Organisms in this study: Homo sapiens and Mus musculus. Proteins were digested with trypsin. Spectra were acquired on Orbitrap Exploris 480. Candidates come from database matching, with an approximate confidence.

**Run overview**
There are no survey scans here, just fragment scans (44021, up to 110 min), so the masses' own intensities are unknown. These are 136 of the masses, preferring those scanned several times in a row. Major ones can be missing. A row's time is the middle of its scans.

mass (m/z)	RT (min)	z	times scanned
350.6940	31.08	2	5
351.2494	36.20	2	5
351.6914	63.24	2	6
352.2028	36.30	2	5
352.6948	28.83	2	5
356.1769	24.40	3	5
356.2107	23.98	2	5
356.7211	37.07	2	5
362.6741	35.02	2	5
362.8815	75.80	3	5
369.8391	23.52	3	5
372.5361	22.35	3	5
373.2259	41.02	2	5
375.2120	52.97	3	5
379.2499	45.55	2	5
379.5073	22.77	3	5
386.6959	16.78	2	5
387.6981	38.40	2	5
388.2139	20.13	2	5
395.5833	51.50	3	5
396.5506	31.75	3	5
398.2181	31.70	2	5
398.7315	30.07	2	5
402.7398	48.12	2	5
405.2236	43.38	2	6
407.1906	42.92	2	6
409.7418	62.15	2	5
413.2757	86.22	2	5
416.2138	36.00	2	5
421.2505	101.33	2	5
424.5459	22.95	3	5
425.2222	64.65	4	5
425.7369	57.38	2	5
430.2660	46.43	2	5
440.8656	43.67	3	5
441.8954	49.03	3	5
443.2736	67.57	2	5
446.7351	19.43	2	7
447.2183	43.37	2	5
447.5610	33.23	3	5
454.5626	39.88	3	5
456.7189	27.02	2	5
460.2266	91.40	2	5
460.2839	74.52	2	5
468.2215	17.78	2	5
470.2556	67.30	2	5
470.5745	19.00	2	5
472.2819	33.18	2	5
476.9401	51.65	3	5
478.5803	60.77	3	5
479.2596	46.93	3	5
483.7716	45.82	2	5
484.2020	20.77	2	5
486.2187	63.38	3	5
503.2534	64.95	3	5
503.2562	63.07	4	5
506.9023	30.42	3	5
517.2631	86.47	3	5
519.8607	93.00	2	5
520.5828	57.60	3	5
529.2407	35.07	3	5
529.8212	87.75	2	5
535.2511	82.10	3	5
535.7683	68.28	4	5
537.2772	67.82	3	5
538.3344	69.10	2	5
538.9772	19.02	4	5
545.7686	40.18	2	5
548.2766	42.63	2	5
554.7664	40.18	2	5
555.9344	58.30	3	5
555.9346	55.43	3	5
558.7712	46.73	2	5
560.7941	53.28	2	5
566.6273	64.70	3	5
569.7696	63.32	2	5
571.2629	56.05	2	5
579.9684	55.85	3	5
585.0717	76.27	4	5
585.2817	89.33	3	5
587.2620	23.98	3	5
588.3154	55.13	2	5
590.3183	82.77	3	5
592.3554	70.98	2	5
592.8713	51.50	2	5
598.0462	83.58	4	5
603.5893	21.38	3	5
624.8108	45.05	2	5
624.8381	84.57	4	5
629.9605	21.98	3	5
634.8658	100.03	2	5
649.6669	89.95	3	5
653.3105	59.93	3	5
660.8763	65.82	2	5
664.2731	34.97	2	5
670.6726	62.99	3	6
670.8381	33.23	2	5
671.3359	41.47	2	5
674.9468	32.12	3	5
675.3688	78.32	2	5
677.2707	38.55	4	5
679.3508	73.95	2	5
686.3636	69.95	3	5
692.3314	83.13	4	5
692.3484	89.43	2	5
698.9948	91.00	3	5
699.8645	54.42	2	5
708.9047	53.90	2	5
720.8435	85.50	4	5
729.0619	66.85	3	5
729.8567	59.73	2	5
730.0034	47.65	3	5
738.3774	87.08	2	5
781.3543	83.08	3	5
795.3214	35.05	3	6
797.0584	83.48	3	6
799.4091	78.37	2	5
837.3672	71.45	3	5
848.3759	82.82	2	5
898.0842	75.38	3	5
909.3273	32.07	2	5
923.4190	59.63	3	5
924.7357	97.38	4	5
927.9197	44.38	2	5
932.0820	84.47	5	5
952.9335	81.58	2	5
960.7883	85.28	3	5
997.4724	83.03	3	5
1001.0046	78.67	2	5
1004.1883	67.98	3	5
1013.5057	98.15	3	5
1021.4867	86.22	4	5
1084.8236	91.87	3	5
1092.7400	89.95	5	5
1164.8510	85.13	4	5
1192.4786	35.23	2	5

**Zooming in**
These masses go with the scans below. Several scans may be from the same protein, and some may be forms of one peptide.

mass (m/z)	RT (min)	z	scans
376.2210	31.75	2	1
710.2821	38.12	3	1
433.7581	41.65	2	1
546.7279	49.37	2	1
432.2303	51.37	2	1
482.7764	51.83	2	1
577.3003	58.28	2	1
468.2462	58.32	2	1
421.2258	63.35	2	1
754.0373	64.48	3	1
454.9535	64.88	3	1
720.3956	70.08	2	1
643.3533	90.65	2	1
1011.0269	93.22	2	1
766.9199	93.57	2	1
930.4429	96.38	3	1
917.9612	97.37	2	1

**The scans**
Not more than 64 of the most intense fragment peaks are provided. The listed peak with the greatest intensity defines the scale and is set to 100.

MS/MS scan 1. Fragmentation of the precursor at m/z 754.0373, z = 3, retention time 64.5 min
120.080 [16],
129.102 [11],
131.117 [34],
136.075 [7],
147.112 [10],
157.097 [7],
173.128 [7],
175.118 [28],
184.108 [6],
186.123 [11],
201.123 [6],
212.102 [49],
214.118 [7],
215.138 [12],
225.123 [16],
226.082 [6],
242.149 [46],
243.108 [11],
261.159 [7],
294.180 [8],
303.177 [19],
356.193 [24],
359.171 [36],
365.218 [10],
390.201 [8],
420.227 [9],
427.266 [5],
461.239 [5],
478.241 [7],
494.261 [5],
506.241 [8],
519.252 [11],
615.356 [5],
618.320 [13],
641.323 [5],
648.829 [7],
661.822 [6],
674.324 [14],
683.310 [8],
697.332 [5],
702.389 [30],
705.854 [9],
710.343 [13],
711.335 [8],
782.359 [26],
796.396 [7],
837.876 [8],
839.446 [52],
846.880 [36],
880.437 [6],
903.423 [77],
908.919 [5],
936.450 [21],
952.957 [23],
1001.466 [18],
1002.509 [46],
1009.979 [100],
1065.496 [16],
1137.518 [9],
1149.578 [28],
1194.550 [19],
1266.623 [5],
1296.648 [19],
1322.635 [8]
Fragment assignments: y1 (175.118), internal NV-CO (186.123), internal NV (214.118), b2-NH3 (225.123), b2 (242.149), internal QN (243.108), y2 (303.177), b3 (356.193), y4 (519.252), y5 (618.320), y11²⁺ (674.324), y13²⁺ (782.359), y14-H2O²⁺ (837.876), y14²⁺ (846.880), y15²⁺ (903.423), y16²⁺ (952.957), y17-NH3²⁺ (1001.466), y17²⁺ (1009.979), y18-NH3²⁺ (1065.496)
Best match: LQNVLESERENC[Carbamidomethyl]GLVSEQR
Est. probability: 99%

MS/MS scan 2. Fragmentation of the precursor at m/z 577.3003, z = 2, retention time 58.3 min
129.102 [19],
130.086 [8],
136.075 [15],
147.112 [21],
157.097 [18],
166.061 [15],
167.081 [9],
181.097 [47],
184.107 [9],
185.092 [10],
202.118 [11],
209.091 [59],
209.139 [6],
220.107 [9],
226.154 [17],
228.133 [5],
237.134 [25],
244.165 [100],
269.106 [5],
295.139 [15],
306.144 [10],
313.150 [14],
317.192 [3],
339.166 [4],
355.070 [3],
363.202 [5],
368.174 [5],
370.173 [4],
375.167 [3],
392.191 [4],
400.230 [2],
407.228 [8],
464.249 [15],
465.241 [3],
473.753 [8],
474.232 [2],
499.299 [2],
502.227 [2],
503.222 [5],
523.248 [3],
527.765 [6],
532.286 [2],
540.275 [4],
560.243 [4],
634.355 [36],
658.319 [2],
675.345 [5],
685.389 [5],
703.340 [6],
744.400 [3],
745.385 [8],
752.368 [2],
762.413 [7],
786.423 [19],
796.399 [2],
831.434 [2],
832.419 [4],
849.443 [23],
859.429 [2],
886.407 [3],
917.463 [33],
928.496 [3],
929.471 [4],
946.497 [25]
Fragment assignments: a2 (209.139), b2 (237.134), b3 (368.174), y3 (400.230), y4 (499.299), y8²⁺ (527.765), y6 (786.423), y7 (917.463)
Best match: VHMTWVQPR
Est. probability: 90%

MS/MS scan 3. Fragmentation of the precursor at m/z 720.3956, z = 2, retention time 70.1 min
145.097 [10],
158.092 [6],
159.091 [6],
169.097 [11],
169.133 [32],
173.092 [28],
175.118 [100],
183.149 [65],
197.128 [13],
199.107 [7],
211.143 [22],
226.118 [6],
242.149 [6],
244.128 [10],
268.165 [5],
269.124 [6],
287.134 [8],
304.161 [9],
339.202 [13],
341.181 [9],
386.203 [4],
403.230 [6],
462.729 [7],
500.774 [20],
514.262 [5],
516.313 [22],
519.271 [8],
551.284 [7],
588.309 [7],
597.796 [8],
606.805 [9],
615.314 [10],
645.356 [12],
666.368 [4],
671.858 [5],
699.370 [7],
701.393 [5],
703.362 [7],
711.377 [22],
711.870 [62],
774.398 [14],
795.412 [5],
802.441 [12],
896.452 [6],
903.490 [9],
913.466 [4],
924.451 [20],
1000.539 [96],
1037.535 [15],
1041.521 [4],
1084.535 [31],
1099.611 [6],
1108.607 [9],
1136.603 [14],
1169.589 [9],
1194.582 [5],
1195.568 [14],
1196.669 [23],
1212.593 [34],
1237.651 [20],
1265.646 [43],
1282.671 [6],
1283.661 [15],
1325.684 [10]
Fragment assignments: a2 (145.097), y1-NH3 (158.092), internal AP (169.097), internal PV-CO (169.133), b2 (173.092), y1 (175.118), internal PV (197.128), internal PT (199.107), b3-H2O (226.118), b3 (244.128), internal APV (268.165), internal AAPV (339.202), b4 (341.181), y9²⁺ (500.774), y5 (588.309), y6 (701.393), y7 (802.441), y8 (903.490), y9 (1000.539), y10 (1099.611), y11 (1196.669)
Best match: TAAPVPTTLAQVDR
Est. probability: 99%

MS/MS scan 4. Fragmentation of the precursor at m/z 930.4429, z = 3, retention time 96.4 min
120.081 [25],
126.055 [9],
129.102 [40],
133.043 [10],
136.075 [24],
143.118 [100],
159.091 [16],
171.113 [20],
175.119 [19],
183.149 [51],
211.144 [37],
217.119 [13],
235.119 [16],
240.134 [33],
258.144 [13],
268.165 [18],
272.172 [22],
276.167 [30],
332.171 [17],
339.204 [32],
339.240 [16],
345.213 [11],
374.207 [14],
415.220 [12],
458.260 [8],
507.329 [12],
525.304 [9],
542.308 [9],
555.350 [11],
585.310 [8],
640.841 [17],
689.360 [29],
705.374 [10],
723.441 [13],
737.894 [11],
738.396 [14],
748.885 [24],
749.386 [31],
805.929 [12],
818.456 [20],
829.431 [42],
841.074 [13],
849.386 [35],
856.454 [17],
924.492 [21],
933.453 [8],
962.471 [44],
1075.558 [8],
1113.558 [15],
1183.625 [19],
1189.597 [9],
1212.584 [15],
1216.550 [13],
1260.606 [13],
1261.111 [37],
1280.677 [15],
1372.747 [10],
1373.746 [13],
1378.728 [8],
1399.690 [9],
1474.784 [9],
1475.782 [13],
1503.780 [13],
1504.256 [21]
Fragment assignments: imm. C(cam) (133.043), a2 (143.118), imm. W (159.091), b2 (171.113), y1 (175.119), y2 (276.167), y6 (689.360), y7 (849.386), b9 (924.492), y8 (962.471), y9 (1075.558), y10 (1189.597)
Best match: LGTMVHTLAWNDTC[Carbamidomethyl]NILC[Carbamidomethyl]GLQDTR
Est. probability: 90%

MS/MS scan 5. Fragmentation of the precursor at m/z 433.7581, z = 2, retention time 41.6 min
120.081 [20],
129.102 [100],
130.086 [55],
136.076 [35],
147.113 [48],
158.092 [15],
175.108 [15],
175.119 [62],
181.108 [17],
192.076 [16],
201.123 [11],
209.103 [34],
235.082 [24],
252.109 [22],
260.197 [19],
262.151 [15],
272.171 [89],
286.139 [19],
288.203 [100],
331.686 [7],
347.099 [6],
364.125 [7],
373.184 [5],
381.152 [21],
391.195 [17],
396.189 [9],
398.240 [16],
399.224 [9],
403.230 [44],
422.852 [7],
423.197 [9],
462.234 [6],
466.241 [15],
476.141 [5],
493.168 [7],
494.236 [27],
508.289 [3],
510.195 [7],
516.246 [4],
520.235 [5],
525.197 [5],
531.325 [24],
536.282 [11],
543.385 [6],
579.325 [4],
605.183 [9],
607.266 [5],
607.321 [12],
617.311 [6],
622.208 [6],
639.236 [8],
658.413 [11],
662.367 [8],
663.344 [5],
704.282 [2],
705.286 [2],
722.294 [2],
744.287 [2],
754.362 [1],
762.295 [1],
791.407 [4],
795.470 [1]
Fragment assignments: y1-H2O (129.102), y1-NH3 (130.086), y1 (147.113), a2 (181.108), b2 (209.103), y2 (260.197), internal DGI (286.139), b4 (381.152), y7²⁺ (398.240), internal DGII (399.224), internal HDGI (423.197), a5 (466.241), b5 (494.236), y5 (543.385), a6 (579.325), b6 (607.321), y6 (658.413), y7 (795.470)
Best match: AHDGIILK
Est. probability: 99%
Probable co-eluting peptide: NHEEEMKDLR (3+, m/z 434.20): y1 (175.119), b2 (252.109), y2 (288.203), y3 (403.230), b4 (510.195), y4 (531.325), b5 (639.236), y5 (662.367), y6 (791.407)

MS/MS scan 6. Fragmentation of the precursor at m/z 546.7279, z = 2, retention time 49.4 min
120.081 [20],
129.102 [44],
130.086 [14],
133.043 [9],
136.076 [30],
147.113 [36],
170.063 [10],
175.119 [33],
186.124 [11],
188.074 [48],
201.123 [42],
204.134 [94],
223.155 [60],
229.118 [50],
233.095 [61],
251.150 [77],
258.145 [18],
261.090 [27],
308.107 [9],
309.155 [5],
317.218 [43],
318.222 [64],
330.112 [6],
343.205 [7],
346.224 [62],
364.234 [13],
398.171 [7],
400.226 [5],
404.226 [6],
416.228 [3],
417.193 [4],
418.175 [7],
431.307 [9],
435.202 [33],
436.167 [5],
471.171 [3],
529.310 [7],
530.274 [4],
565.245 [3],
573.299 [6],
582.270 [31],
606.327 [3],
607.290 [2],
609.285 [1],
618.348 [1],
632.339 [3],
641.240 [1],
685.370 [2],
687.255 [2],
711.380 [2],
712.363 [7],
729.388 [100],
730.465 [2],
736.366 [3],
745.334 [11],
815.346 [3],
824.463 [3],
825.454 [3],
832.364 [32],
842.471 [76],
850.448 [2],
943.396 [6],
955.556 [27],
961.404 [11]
Fragment assignments: imm. F (120.081), y1-H2O (129.102), y1-NH3 (130.086), imm. C(cam) (133.043), imm. Y (136.076), y1 (147.113), a2 (233.095), y2-NH3 (258.145), b2 (261.090), b3-H2O (330.112), internal SYF (398.171), y3-H2O (417.193), y3-NH3 (418.175), y3 (435.202), internal FC[Carbamidomethyl]Q (436.167), internal YFC[Carbamidomethyl] (471.171), y4-NH3 (565.245), y4 (582.270), y5 (745.334), y6 (832.364), y7-H2O (943.396), y7 (961.404)
Best match: MESYFC[Carbamidomethyl]QK
Est. probability: 99%

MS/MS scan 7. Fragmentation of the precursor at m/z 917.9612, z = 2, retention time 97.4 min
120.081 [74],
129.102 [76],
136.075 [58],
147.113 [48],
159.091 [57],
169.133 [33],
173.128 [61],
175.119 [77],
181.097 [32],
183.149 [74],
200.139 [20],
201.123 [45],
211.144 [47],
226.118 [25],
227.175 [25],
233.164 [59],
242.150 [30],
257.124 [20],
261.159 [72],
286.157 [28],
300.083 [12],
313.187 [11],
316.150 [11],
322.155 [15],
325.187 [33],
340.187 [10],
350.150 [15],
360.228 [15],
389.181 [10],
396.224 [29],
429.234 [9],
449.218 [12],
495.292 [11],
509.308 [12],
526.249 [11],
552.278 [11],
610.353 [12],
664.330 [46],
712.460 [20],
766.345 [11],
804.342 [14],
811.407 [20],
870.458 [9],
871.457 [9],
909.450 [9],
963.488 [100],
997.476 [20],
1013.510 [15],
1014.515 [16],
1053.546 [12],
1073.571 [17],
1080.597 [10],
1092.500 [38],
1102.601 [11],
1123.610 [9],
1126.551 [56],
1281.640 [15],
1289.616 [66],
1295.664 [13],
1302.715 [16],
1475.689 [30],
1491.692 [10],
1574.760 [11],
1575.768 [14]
Fragment assignments: imm. F (120.081), imm. Y (136.075), imm. W (159.091), y1 (175.119), a2 (233.164), b2 (261.159), b3 (360.228), internal VWY (449.218), y4 (552.278), precursor-NH3²⁺ (909.450), y8 (963.488), y9 (1126.551), y10 (1289.616), y11 (1475.689), y12 (1574.760), y12 13C (1575.768)
Best match: FIVWYYPNTVYVDR
Est. probability: 99%

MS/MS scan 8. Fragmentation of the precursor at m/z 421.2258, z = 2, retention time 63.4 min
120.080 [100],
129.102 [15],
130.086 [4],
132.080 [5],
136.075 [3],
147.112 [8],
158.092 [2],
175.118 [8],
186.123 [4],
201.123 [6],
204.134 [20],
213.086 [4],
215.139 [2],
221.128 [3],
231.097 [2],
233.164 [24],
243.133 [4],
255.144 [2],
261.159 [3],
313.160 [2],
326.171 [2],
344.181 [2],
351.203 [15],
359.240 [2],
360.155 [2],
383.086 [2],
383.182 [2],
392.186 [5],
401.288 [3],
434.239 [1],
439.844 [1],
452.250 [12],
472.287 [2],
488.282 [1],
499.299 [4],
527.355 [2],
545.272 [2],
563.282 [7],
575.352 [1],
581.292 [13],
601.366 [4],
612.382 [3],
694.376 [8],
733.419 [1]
Fragment assignments: imm. F (120.080), y1-H2O (129.102), y1-NH3 (130.086), y1 (147.112), y2-H2O (186.123), y2 (204.134), internal ET-H2O (213.086), internal LE-CO (215.139), internal ET (231.097), a2 (233.164), internal LE (243.133), b2 (261.159), internal LET-H2O (326.171), internal LET (344.181), y3 (351.203), y4-H2O (434.239), y4 (452.250), y5-H2O (563.282), y5 (581.292), y6 (694.376)
Best match: FLETFGK
Est. probability: 99%

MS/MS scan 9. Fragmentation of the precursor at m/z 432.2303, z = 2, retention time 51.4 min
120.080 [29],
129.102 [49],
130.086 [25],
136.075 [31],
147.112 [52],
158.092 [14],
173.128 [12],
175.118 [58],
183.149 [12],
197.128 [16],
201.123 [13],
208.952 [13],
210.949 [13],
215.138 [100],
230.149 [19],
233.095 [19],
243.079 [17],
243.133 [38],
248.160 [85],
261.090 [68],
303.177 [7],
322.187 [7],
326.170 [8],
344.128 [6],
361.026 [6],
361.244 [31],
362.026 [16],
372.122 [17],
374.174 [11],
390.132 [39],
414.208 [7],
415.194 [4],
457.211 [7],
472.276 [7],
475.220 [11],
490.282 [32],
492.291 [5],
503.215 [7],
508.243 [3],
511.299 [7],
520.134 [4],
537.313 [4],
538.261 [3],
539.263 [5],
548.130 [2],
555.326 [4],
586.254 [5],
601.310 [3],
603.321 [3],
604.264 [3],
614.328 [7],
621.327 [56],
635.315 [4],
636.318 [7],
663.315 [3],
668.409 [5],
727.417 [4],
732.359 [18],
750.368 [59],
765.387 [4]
Fragment assignments: y1-H2O (129.102), y1-NH3 (130.086), y1 (147.112), a2 (215.138), y2-H2O (230.149), internal EM-CO (233.095), internal EM-H2O (243.079), b2 (243.133), y2 (248.160), internal EM (261.090), y3 (361.244), internal EME-H2O (372.122), b3 (374.174), internal EME (390.132), y4-H2O (472.276), a4 (475.220), y4 (490.282), b4 (503.215), y5-H2O (603.321), y5 (621.327), y6-H2O (732.359), y6 (750.368)
Best match: IEMEITK
Est. probability: 99%

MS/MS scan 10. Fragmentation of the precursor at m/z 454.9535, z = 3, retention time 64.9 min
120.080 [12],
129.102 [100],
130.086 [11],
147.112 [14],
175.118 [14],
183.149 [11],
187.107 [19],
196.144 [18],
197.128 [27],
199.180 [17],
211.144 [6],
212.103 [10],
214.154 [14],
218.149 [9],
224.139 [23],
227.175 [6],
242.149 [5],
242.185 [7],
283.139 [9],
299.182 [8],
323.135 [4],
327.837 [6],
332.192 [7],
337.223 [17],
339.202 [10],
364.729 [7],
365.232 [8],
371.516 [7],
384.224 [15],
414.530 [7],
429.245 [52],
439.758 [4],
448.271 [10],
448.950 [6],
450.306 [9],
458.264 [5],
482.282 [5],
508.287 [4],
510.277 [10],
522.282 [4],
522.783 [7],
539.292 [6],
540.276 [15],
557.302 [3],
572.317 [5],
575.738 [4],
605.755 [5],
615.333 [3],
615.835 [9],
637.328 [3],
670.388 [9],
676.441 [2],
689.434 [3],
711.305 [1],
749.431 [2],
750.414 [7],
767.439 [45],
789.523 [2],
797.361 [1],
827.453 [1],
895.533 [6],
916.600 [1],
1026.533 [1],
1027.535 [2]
Fragment assignments: y1-H2O (129.102), y1-NH3 (130.086), y1 (147.112), internal PL-CO (183.149), internal LI-CO (199.180), internal PL (211.144), internal PN (212.103), a2 (214.154), y2 (218.149), b2-H2O (224.139), internal LI (227.175), b2 (242.149), internal IK (242.185), internal PNA (283.139), y3 (332.192), b3-H2O (337.223), internal PLQ (339.202), y7²⁺ (384.224), y4 (429.245), y8-NH3²⁺ (439.758), y8²⁺ (448.271), precursor-H2O³⁺ (448.950), b4-H2O (450.306), y5-NH3 (540.276), y5 (557.302), y6 (670.388), b6-NH3 (676.441), y7-NH3 (750.414), y7 (767.439), b7-NH3 (789.523), y8 (895.533), b8-H2O (916.600)
Best match: QLIIKPLQPNAK
Est. probability: 99%

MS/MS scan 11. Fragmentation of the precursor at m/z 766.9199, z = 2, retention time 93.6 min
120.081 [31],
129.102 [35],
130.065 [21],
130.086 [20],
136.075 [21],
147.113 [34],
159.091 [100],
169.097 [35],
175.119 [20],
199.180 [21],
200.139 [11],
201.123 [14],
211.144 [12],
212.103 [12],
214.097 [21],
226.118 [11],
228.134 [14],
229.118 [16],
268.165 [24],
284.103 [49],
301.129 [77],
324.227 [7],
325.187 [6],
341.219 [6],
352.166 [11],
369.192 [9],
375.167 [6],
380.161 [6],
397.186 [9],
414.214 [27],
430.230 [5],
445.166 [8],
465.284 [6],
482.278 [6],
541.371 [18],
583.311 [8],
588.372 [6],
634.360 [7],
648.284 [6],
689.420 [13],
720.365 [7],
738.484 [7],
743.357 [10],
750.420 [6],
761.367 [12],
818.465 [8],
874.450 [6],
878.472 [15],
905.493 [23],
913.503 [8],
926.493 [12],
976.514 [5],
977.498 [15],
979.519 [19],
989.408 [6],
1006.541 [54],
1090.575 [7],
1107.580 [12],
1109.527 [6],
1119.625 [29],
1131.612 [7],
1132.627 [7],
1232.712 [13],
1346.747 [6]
Fragment assignments: y1-H2O (129.102), y1-NH3 (130.086), y1 (147.113), imm. W (159.091), internal NL-CO (200.139), internal NL (228.134), b2-NH3 (284.103), b2 (301.129), internal NLL (341.219), b3-NH3 (397.186), b3 (414.214), y5 (588.372), y6 (689.420), y7 (818.465), y8 (905.493), y9 (1006.541), y10 (1119.625), y11 (1232.712), y12 (1346.747)
Best match: WNLLTSETTQIVK
Est. probability: 99%

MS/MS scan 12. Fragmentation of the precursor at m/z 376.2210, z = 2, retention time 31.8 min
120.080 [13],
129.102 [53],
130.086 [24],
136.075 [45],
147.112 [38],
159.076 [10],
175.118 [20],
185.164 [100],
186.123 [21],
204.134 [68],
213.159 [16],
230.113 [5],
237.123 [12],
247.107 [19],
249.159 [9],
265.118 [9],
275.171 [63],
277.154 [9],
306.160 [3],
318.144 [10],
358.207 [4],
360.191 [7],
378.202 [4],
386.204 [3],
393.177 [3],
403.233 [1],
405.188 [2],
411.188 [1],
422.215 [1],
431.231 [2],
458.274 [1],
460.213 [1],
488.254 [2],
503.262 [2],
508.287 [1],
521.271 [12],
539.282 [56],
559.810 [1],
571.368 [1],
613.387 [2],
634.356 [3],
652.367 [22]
Fragment assignments: y1-H2O (129.102), y1-NH3 (130.086), imm. Y (136.075), y1 (147.112), a2 (185.164), y2-H2O (186.123), y2 (204.134), b2 (213.159), internal TAG (230.113), internal YT-CO (237.123), internal YT-H2O (247.107), internal LY-CO (249.159), internal YT (265.118), y3 (275.171), internal LY (277.154), y4-H2O (358.207), internal LYT-H2O (360.191), internal LYT (378.202), internal YTAG (393.177), y5-H2O (521.271), y5 (539.282), y6-H2O (634.356), y6 (652.367)
Best match: VLYTAGK
Est. probability: 95%

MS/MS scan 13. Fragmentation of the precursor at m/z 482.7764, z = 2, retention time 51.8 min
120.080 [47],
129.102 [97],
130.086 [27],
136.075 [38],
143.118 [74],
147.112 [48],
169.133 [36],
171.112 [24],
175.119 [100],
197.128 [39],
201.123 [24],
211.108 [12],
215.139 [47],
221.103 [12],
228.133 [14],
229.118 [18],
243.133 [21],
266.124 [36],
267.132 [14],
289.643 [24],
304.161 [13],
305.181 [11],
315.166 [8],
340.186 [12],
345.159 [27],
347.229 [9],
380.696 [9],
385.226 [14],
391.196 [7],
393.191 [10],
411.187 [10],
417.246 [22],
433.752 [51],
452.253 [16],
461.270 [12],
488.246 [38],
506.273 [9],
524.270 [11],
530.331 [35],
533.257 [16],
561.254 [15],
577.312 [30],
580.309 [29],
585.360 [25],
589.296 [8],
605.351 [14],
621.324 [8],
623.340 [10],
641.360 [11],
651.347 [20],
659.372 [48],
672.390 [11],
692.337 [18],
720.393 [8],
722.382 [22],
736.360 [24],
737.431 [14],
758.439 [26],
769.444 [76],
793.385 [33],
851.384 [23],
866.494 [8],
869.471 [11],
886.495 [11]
Fragment assignments: y1-H2O (129.102), y1-NH3 (130.086), imm. Y (136.075), y1 (147.112), b2-NH3 (211.108), b2 (228.133), y3 (347.229), b3 (391.196), y4 (461.270), y6-NH3 (720.393)
Best match: VQYINSIK
Est. probability: 90%
Probable co-eluting peptide: GTHQHQVELIER (3+, m/z 482.92): y1 (175.119), y2 (304.161), y3 (417.246), y4 (530.331), b5 (561.254), y5 (659.372), y6 (758.439), y7 (886.495)

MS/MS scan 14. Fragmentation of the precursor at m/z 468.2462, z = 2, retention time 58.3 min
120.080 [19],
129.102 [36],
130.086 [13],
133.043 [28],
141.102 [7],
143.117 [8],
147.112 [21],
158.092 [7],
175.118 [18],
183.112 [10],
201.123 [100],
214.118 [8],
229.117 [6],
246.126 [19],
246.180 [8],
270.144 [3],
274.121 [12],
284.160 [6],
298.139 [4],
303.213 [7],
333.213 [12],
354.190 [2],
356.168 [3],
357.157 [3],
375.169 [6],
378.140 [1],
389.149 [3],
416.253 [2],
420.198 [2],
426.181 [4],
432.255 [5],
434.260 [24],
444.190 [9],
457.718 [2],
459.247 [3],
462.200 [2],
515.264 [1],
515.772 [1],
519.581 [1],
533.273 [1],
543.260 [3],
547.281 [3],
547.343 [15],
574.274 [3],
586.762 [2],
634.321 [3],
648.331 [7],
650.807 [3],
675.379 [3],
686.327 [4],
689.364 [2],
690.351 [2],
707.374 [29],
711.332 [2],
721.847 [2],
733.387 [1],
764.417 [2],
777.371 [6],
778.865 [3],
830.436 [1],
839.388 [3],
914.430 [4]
Fragment assignments: y1-H2O (129.102), y1-NH3 (130.086), imm. C(cam) (133.043), y1 (147.112), a2 (201.123), b2 (229.117), internal LC[Carbamidomethyl]-CO (246.126), y2 (246.180), internal LC[Carbamidomethyl] (274.121), y3 (333.213), y6²⁺ (354.190), internal C[Carbamidomethyl]IT-H2O (357.157), internal C[Carbamidomethyl]IT (375.169), b3 (389.149), y4-H2O (416.253), y4 (434.260), internal C[Carbamidomethyl]ITS (462.200), y5 (547.343), y6-H2O (689.364), y6-NH3 (690.351), y6 (707.374)
Best match: DLC[Carbamidomethyl]ITSVK
Est. probability: 99%
Probable co-eluting peptide: GGVVNAAKEEHETDEKR (4+, m/z 467.98): y1 (175.118), b3 (214.118), y2 (303.213), y3 (432.255), y4 (547.281), y5 (648.331), y6 (777.371), y7 (914.430)

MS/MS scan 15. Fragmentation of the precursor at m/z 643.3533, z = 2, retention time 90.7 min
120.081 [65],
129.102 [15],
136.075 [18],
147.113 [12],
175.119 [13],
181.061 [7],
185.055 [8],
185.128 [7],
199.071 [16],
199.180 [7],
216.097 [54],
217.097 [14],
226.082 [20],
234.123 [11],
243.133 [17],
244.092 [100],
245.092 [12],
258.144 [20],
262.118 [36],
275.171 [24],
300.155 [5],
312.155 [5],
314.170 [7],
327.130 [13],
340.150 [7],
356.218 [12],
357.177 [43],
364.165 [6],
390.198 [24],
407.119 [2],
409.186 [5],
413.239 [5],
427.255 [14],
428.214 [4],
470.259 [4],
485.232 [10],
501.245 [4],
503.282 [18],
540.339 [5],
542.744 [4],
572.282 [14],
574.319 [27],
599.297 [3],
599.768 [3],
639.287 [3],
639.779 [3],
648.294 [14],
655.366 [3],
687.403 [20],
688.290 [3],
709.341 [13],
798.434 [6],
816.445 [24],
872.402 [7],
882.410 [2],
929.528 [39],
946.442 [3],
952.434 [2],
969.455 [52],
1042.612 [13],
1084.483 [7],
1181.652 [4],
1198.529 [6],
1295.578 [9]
Fragment assignments: y1-H2O (129.102), y1 (147.113), internal IA (185.128), a2 (216.097), b2-H2O (226.082), internal EI (243.133), b2 (244.092), y2-NH3 (258.144), y2 (275.171), internal ALD (300.155), internal EIA (314.170), b3-NH3 (340.150), internal EIL (356.218), b3 (357.177), y3 (390.198), internal IALD (413.239), internal LEIA (427.255), internal ALDQ (428.214), b4 (470.259), y4 (503.282), y5 (574.319), b5 (599.297), y6 (687.403), y7-H2O (798.434), y7 (816.445), y8 (929.528), y9 (1042.612)
Best match: NEILEIALDQK
Est. probability: 99%
Probable co-eluting peptide: FNFLNPNDPYHAYYR (3+, m/z 644.30): y1 (175.119), b2 (262.118), b3 (409.186), y3 (501.245), y4 (572.282), y5 (709.341), y6 (872.402), y7 (969.455), y8 (1084.483), y9 (1198.529), y10 (1295.578)

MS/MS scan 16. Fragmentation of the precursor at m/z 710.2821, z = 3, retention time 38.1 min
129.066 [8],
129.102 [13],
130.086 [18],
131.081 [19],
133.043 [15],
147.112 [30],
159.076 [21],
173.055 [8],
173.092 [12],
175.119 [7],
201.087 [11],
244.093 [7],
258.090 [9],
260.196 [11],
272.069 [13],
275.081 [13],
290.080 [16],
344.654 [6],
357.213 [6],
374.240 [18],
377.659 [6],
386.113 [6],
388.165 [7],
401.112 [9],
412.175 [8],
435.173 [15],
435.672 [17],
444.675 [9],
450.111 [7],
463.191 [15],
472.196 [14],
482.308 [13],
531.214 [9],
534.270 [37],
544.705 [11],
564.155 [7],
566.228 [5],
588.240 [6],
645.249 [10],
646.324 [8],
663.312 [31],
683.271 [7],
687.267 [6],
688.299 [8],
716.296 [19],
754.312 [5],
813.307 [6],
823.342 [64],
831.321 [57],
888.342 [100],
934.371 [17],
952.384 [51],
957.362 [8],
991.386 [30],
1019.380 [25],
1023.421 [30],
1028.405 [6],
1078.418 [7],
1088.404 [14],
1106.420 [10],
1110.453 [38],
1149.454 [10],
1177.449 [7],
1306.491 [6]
Fragment assignments: internal GA (129.066), y1-H2O (129.102), y1-NH3 (130.086), internal SA-CO (131.081), imm. C(cam) (133.043), y1 (147.112), internal SA (159.076), internal DG (173.055), internal AE-CO (173.092), internal AE (201.087), internal GAD (244.093), y2 (260.196), internal EC[Carbamidomethyl]-H2O (272.069), internal C[Carbamidomethyl]N (275.081), internal EC[Carbamidomethyl] (290.080), y3-NH3 (357.213), y3 (374.240), internal C[Carbamidomethyl]NI (388.165), y6²⁺ (412.175), b10-H2O²⁺ (435.672), b10²⁺ (444.675), internal C[Carbamidomethyl]EC[Carbamidomethyl] (450.111), b5 (531.214), y4 (534.270), b12-H2O²⁺ (544.705), internal C[Carbamidomethyl]EC[Carbamidomethyl]N (564.155), b6 (588.240), y5 (663.312), a8 (688.299), b8 (716.296), b9-H2O (813.307), y6 (823.342), b9 (831.321), b10 (888.342), y7-H2O (934.371), y7 (952.384), a11 (991.386), b11 (1019.380), y8 (1023.421), a12 (1078.418), b12-H2O (1088.404), b12 (1106.420), y9 (1110.453), a13 (1149.454), b13 (1177.449), b14 (1306.491)
Best match: GSDRDGGADGMSAEC[Carbamidomethyl]EC[Carbamidomethyl]NIK
Est. probability: 99%

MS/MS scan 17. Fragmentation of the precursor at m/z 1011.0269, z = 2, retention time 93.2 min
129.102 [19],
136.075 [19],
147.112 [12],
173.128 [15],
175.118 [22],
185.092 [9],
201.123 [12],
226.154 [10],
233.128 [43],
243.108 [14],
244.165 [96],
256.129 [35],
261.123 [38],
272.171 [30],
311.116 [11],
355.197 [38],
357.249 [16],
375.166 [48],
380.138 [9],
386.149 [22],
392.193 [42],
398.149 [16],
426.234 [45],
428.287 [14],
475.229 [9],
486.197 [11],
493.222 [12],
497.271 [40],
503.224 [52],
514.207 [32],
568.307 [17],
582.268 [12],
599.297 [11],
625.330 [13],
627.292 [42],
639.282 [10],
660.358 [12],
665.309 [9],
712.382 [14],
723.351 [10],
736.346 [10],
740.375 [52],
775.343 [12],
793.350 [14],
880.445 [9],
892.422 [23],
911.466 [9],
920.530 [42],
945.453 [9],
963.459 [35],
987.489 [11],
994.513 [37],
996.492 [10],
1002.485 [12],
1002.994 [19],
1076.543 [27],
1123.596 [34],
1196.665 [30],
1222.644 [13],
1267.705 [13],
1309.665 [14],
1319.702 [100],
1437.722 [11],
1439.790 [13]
Fragment assignments: y1 (175.118), b2 (311.116), b3-H2O (380.138), b3 (398.149), b4-H2O (493.222), b5 (582.268), b6-H2O (665.309), b7-H2O (736.346), y11 (1196.665), y12 (1267.705), y14 (1439.790)
Best match: [Acetyl]-MHSLATAAPVPTTLAQVDR
Est. probability: 90%

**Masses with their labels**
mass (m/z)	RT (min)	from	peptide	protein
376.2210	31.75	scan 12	VLYTAGK	IFT80
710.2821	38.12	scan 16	GSDRDGGADGMSAEC[Carbamidomethyl]EC[Carbamidomethyl]NIK	DSG1, a contaminant
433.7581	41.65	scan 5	AHDGIILK	IFT80
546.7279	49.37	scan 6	MESYFC[Carbamidomethyl]QK	DSG1 (or a close relative), a contaminant
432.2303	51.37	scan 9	IEMEITK	IFT80
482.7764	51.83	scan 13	VQYINSIK	IFT80
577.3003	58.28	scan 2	VHMTWVQPR	PSMD13
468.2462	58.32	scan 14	DLC[Carbamidomethyl]ITSVK	IFT80
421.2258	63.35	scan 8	FLETFGK	IFT80
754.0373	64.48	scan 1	LQNVLESERENC[Carbamidomethyl]GLVSEQR	SCLT1
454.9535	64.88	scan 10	QLIIKPLQPNAK	IFT80
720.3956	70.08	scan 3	TAAPVPTTLAQVDR	CNOT9
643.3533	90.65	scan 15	NEILEIALDQK	IFT80
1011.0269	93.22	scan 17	[Acetyl]-MHSLATAAPVPTTLAQVDR	CNOT9
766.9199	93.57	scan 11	WNLLTSETTQIVK	IFT80
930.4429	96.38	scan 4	LGTMVHTLAWNDTC[Carbamidomethyl]NILC[Carbamidomethyl]GLQDTR	IFT80
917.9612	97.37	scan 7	FIVWYYPNTVYVDR	IFT80

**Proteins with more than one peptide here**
- Scans 3 and 17: 2 peptides of CCR4-NOT transcription complex subunit 9 (CNOT9, Q92600). These scans cover residues 1-19 of its 299 residues.
- Scans 4, 5, 7, 8, 9, 10, 11, 12, 13, 14 and 15: 11 peptides of Intraflagellar transport protein 80 homolog (IFT80, Q9P2H3). These scans cover residues 40-52, 162-180, 186-193, 461-471, 487-494, 505-542, 646-653, 722-728 and 753-759 of its 777 residues.
- Scans 6 and 16: 2 peptides of Desmoglein-1 (DSG1, Q02413), a common contaminant. These scans cover residues 239-258 and 694-701 of its 1049 residues. 1 of the peptides could also come from a close relative.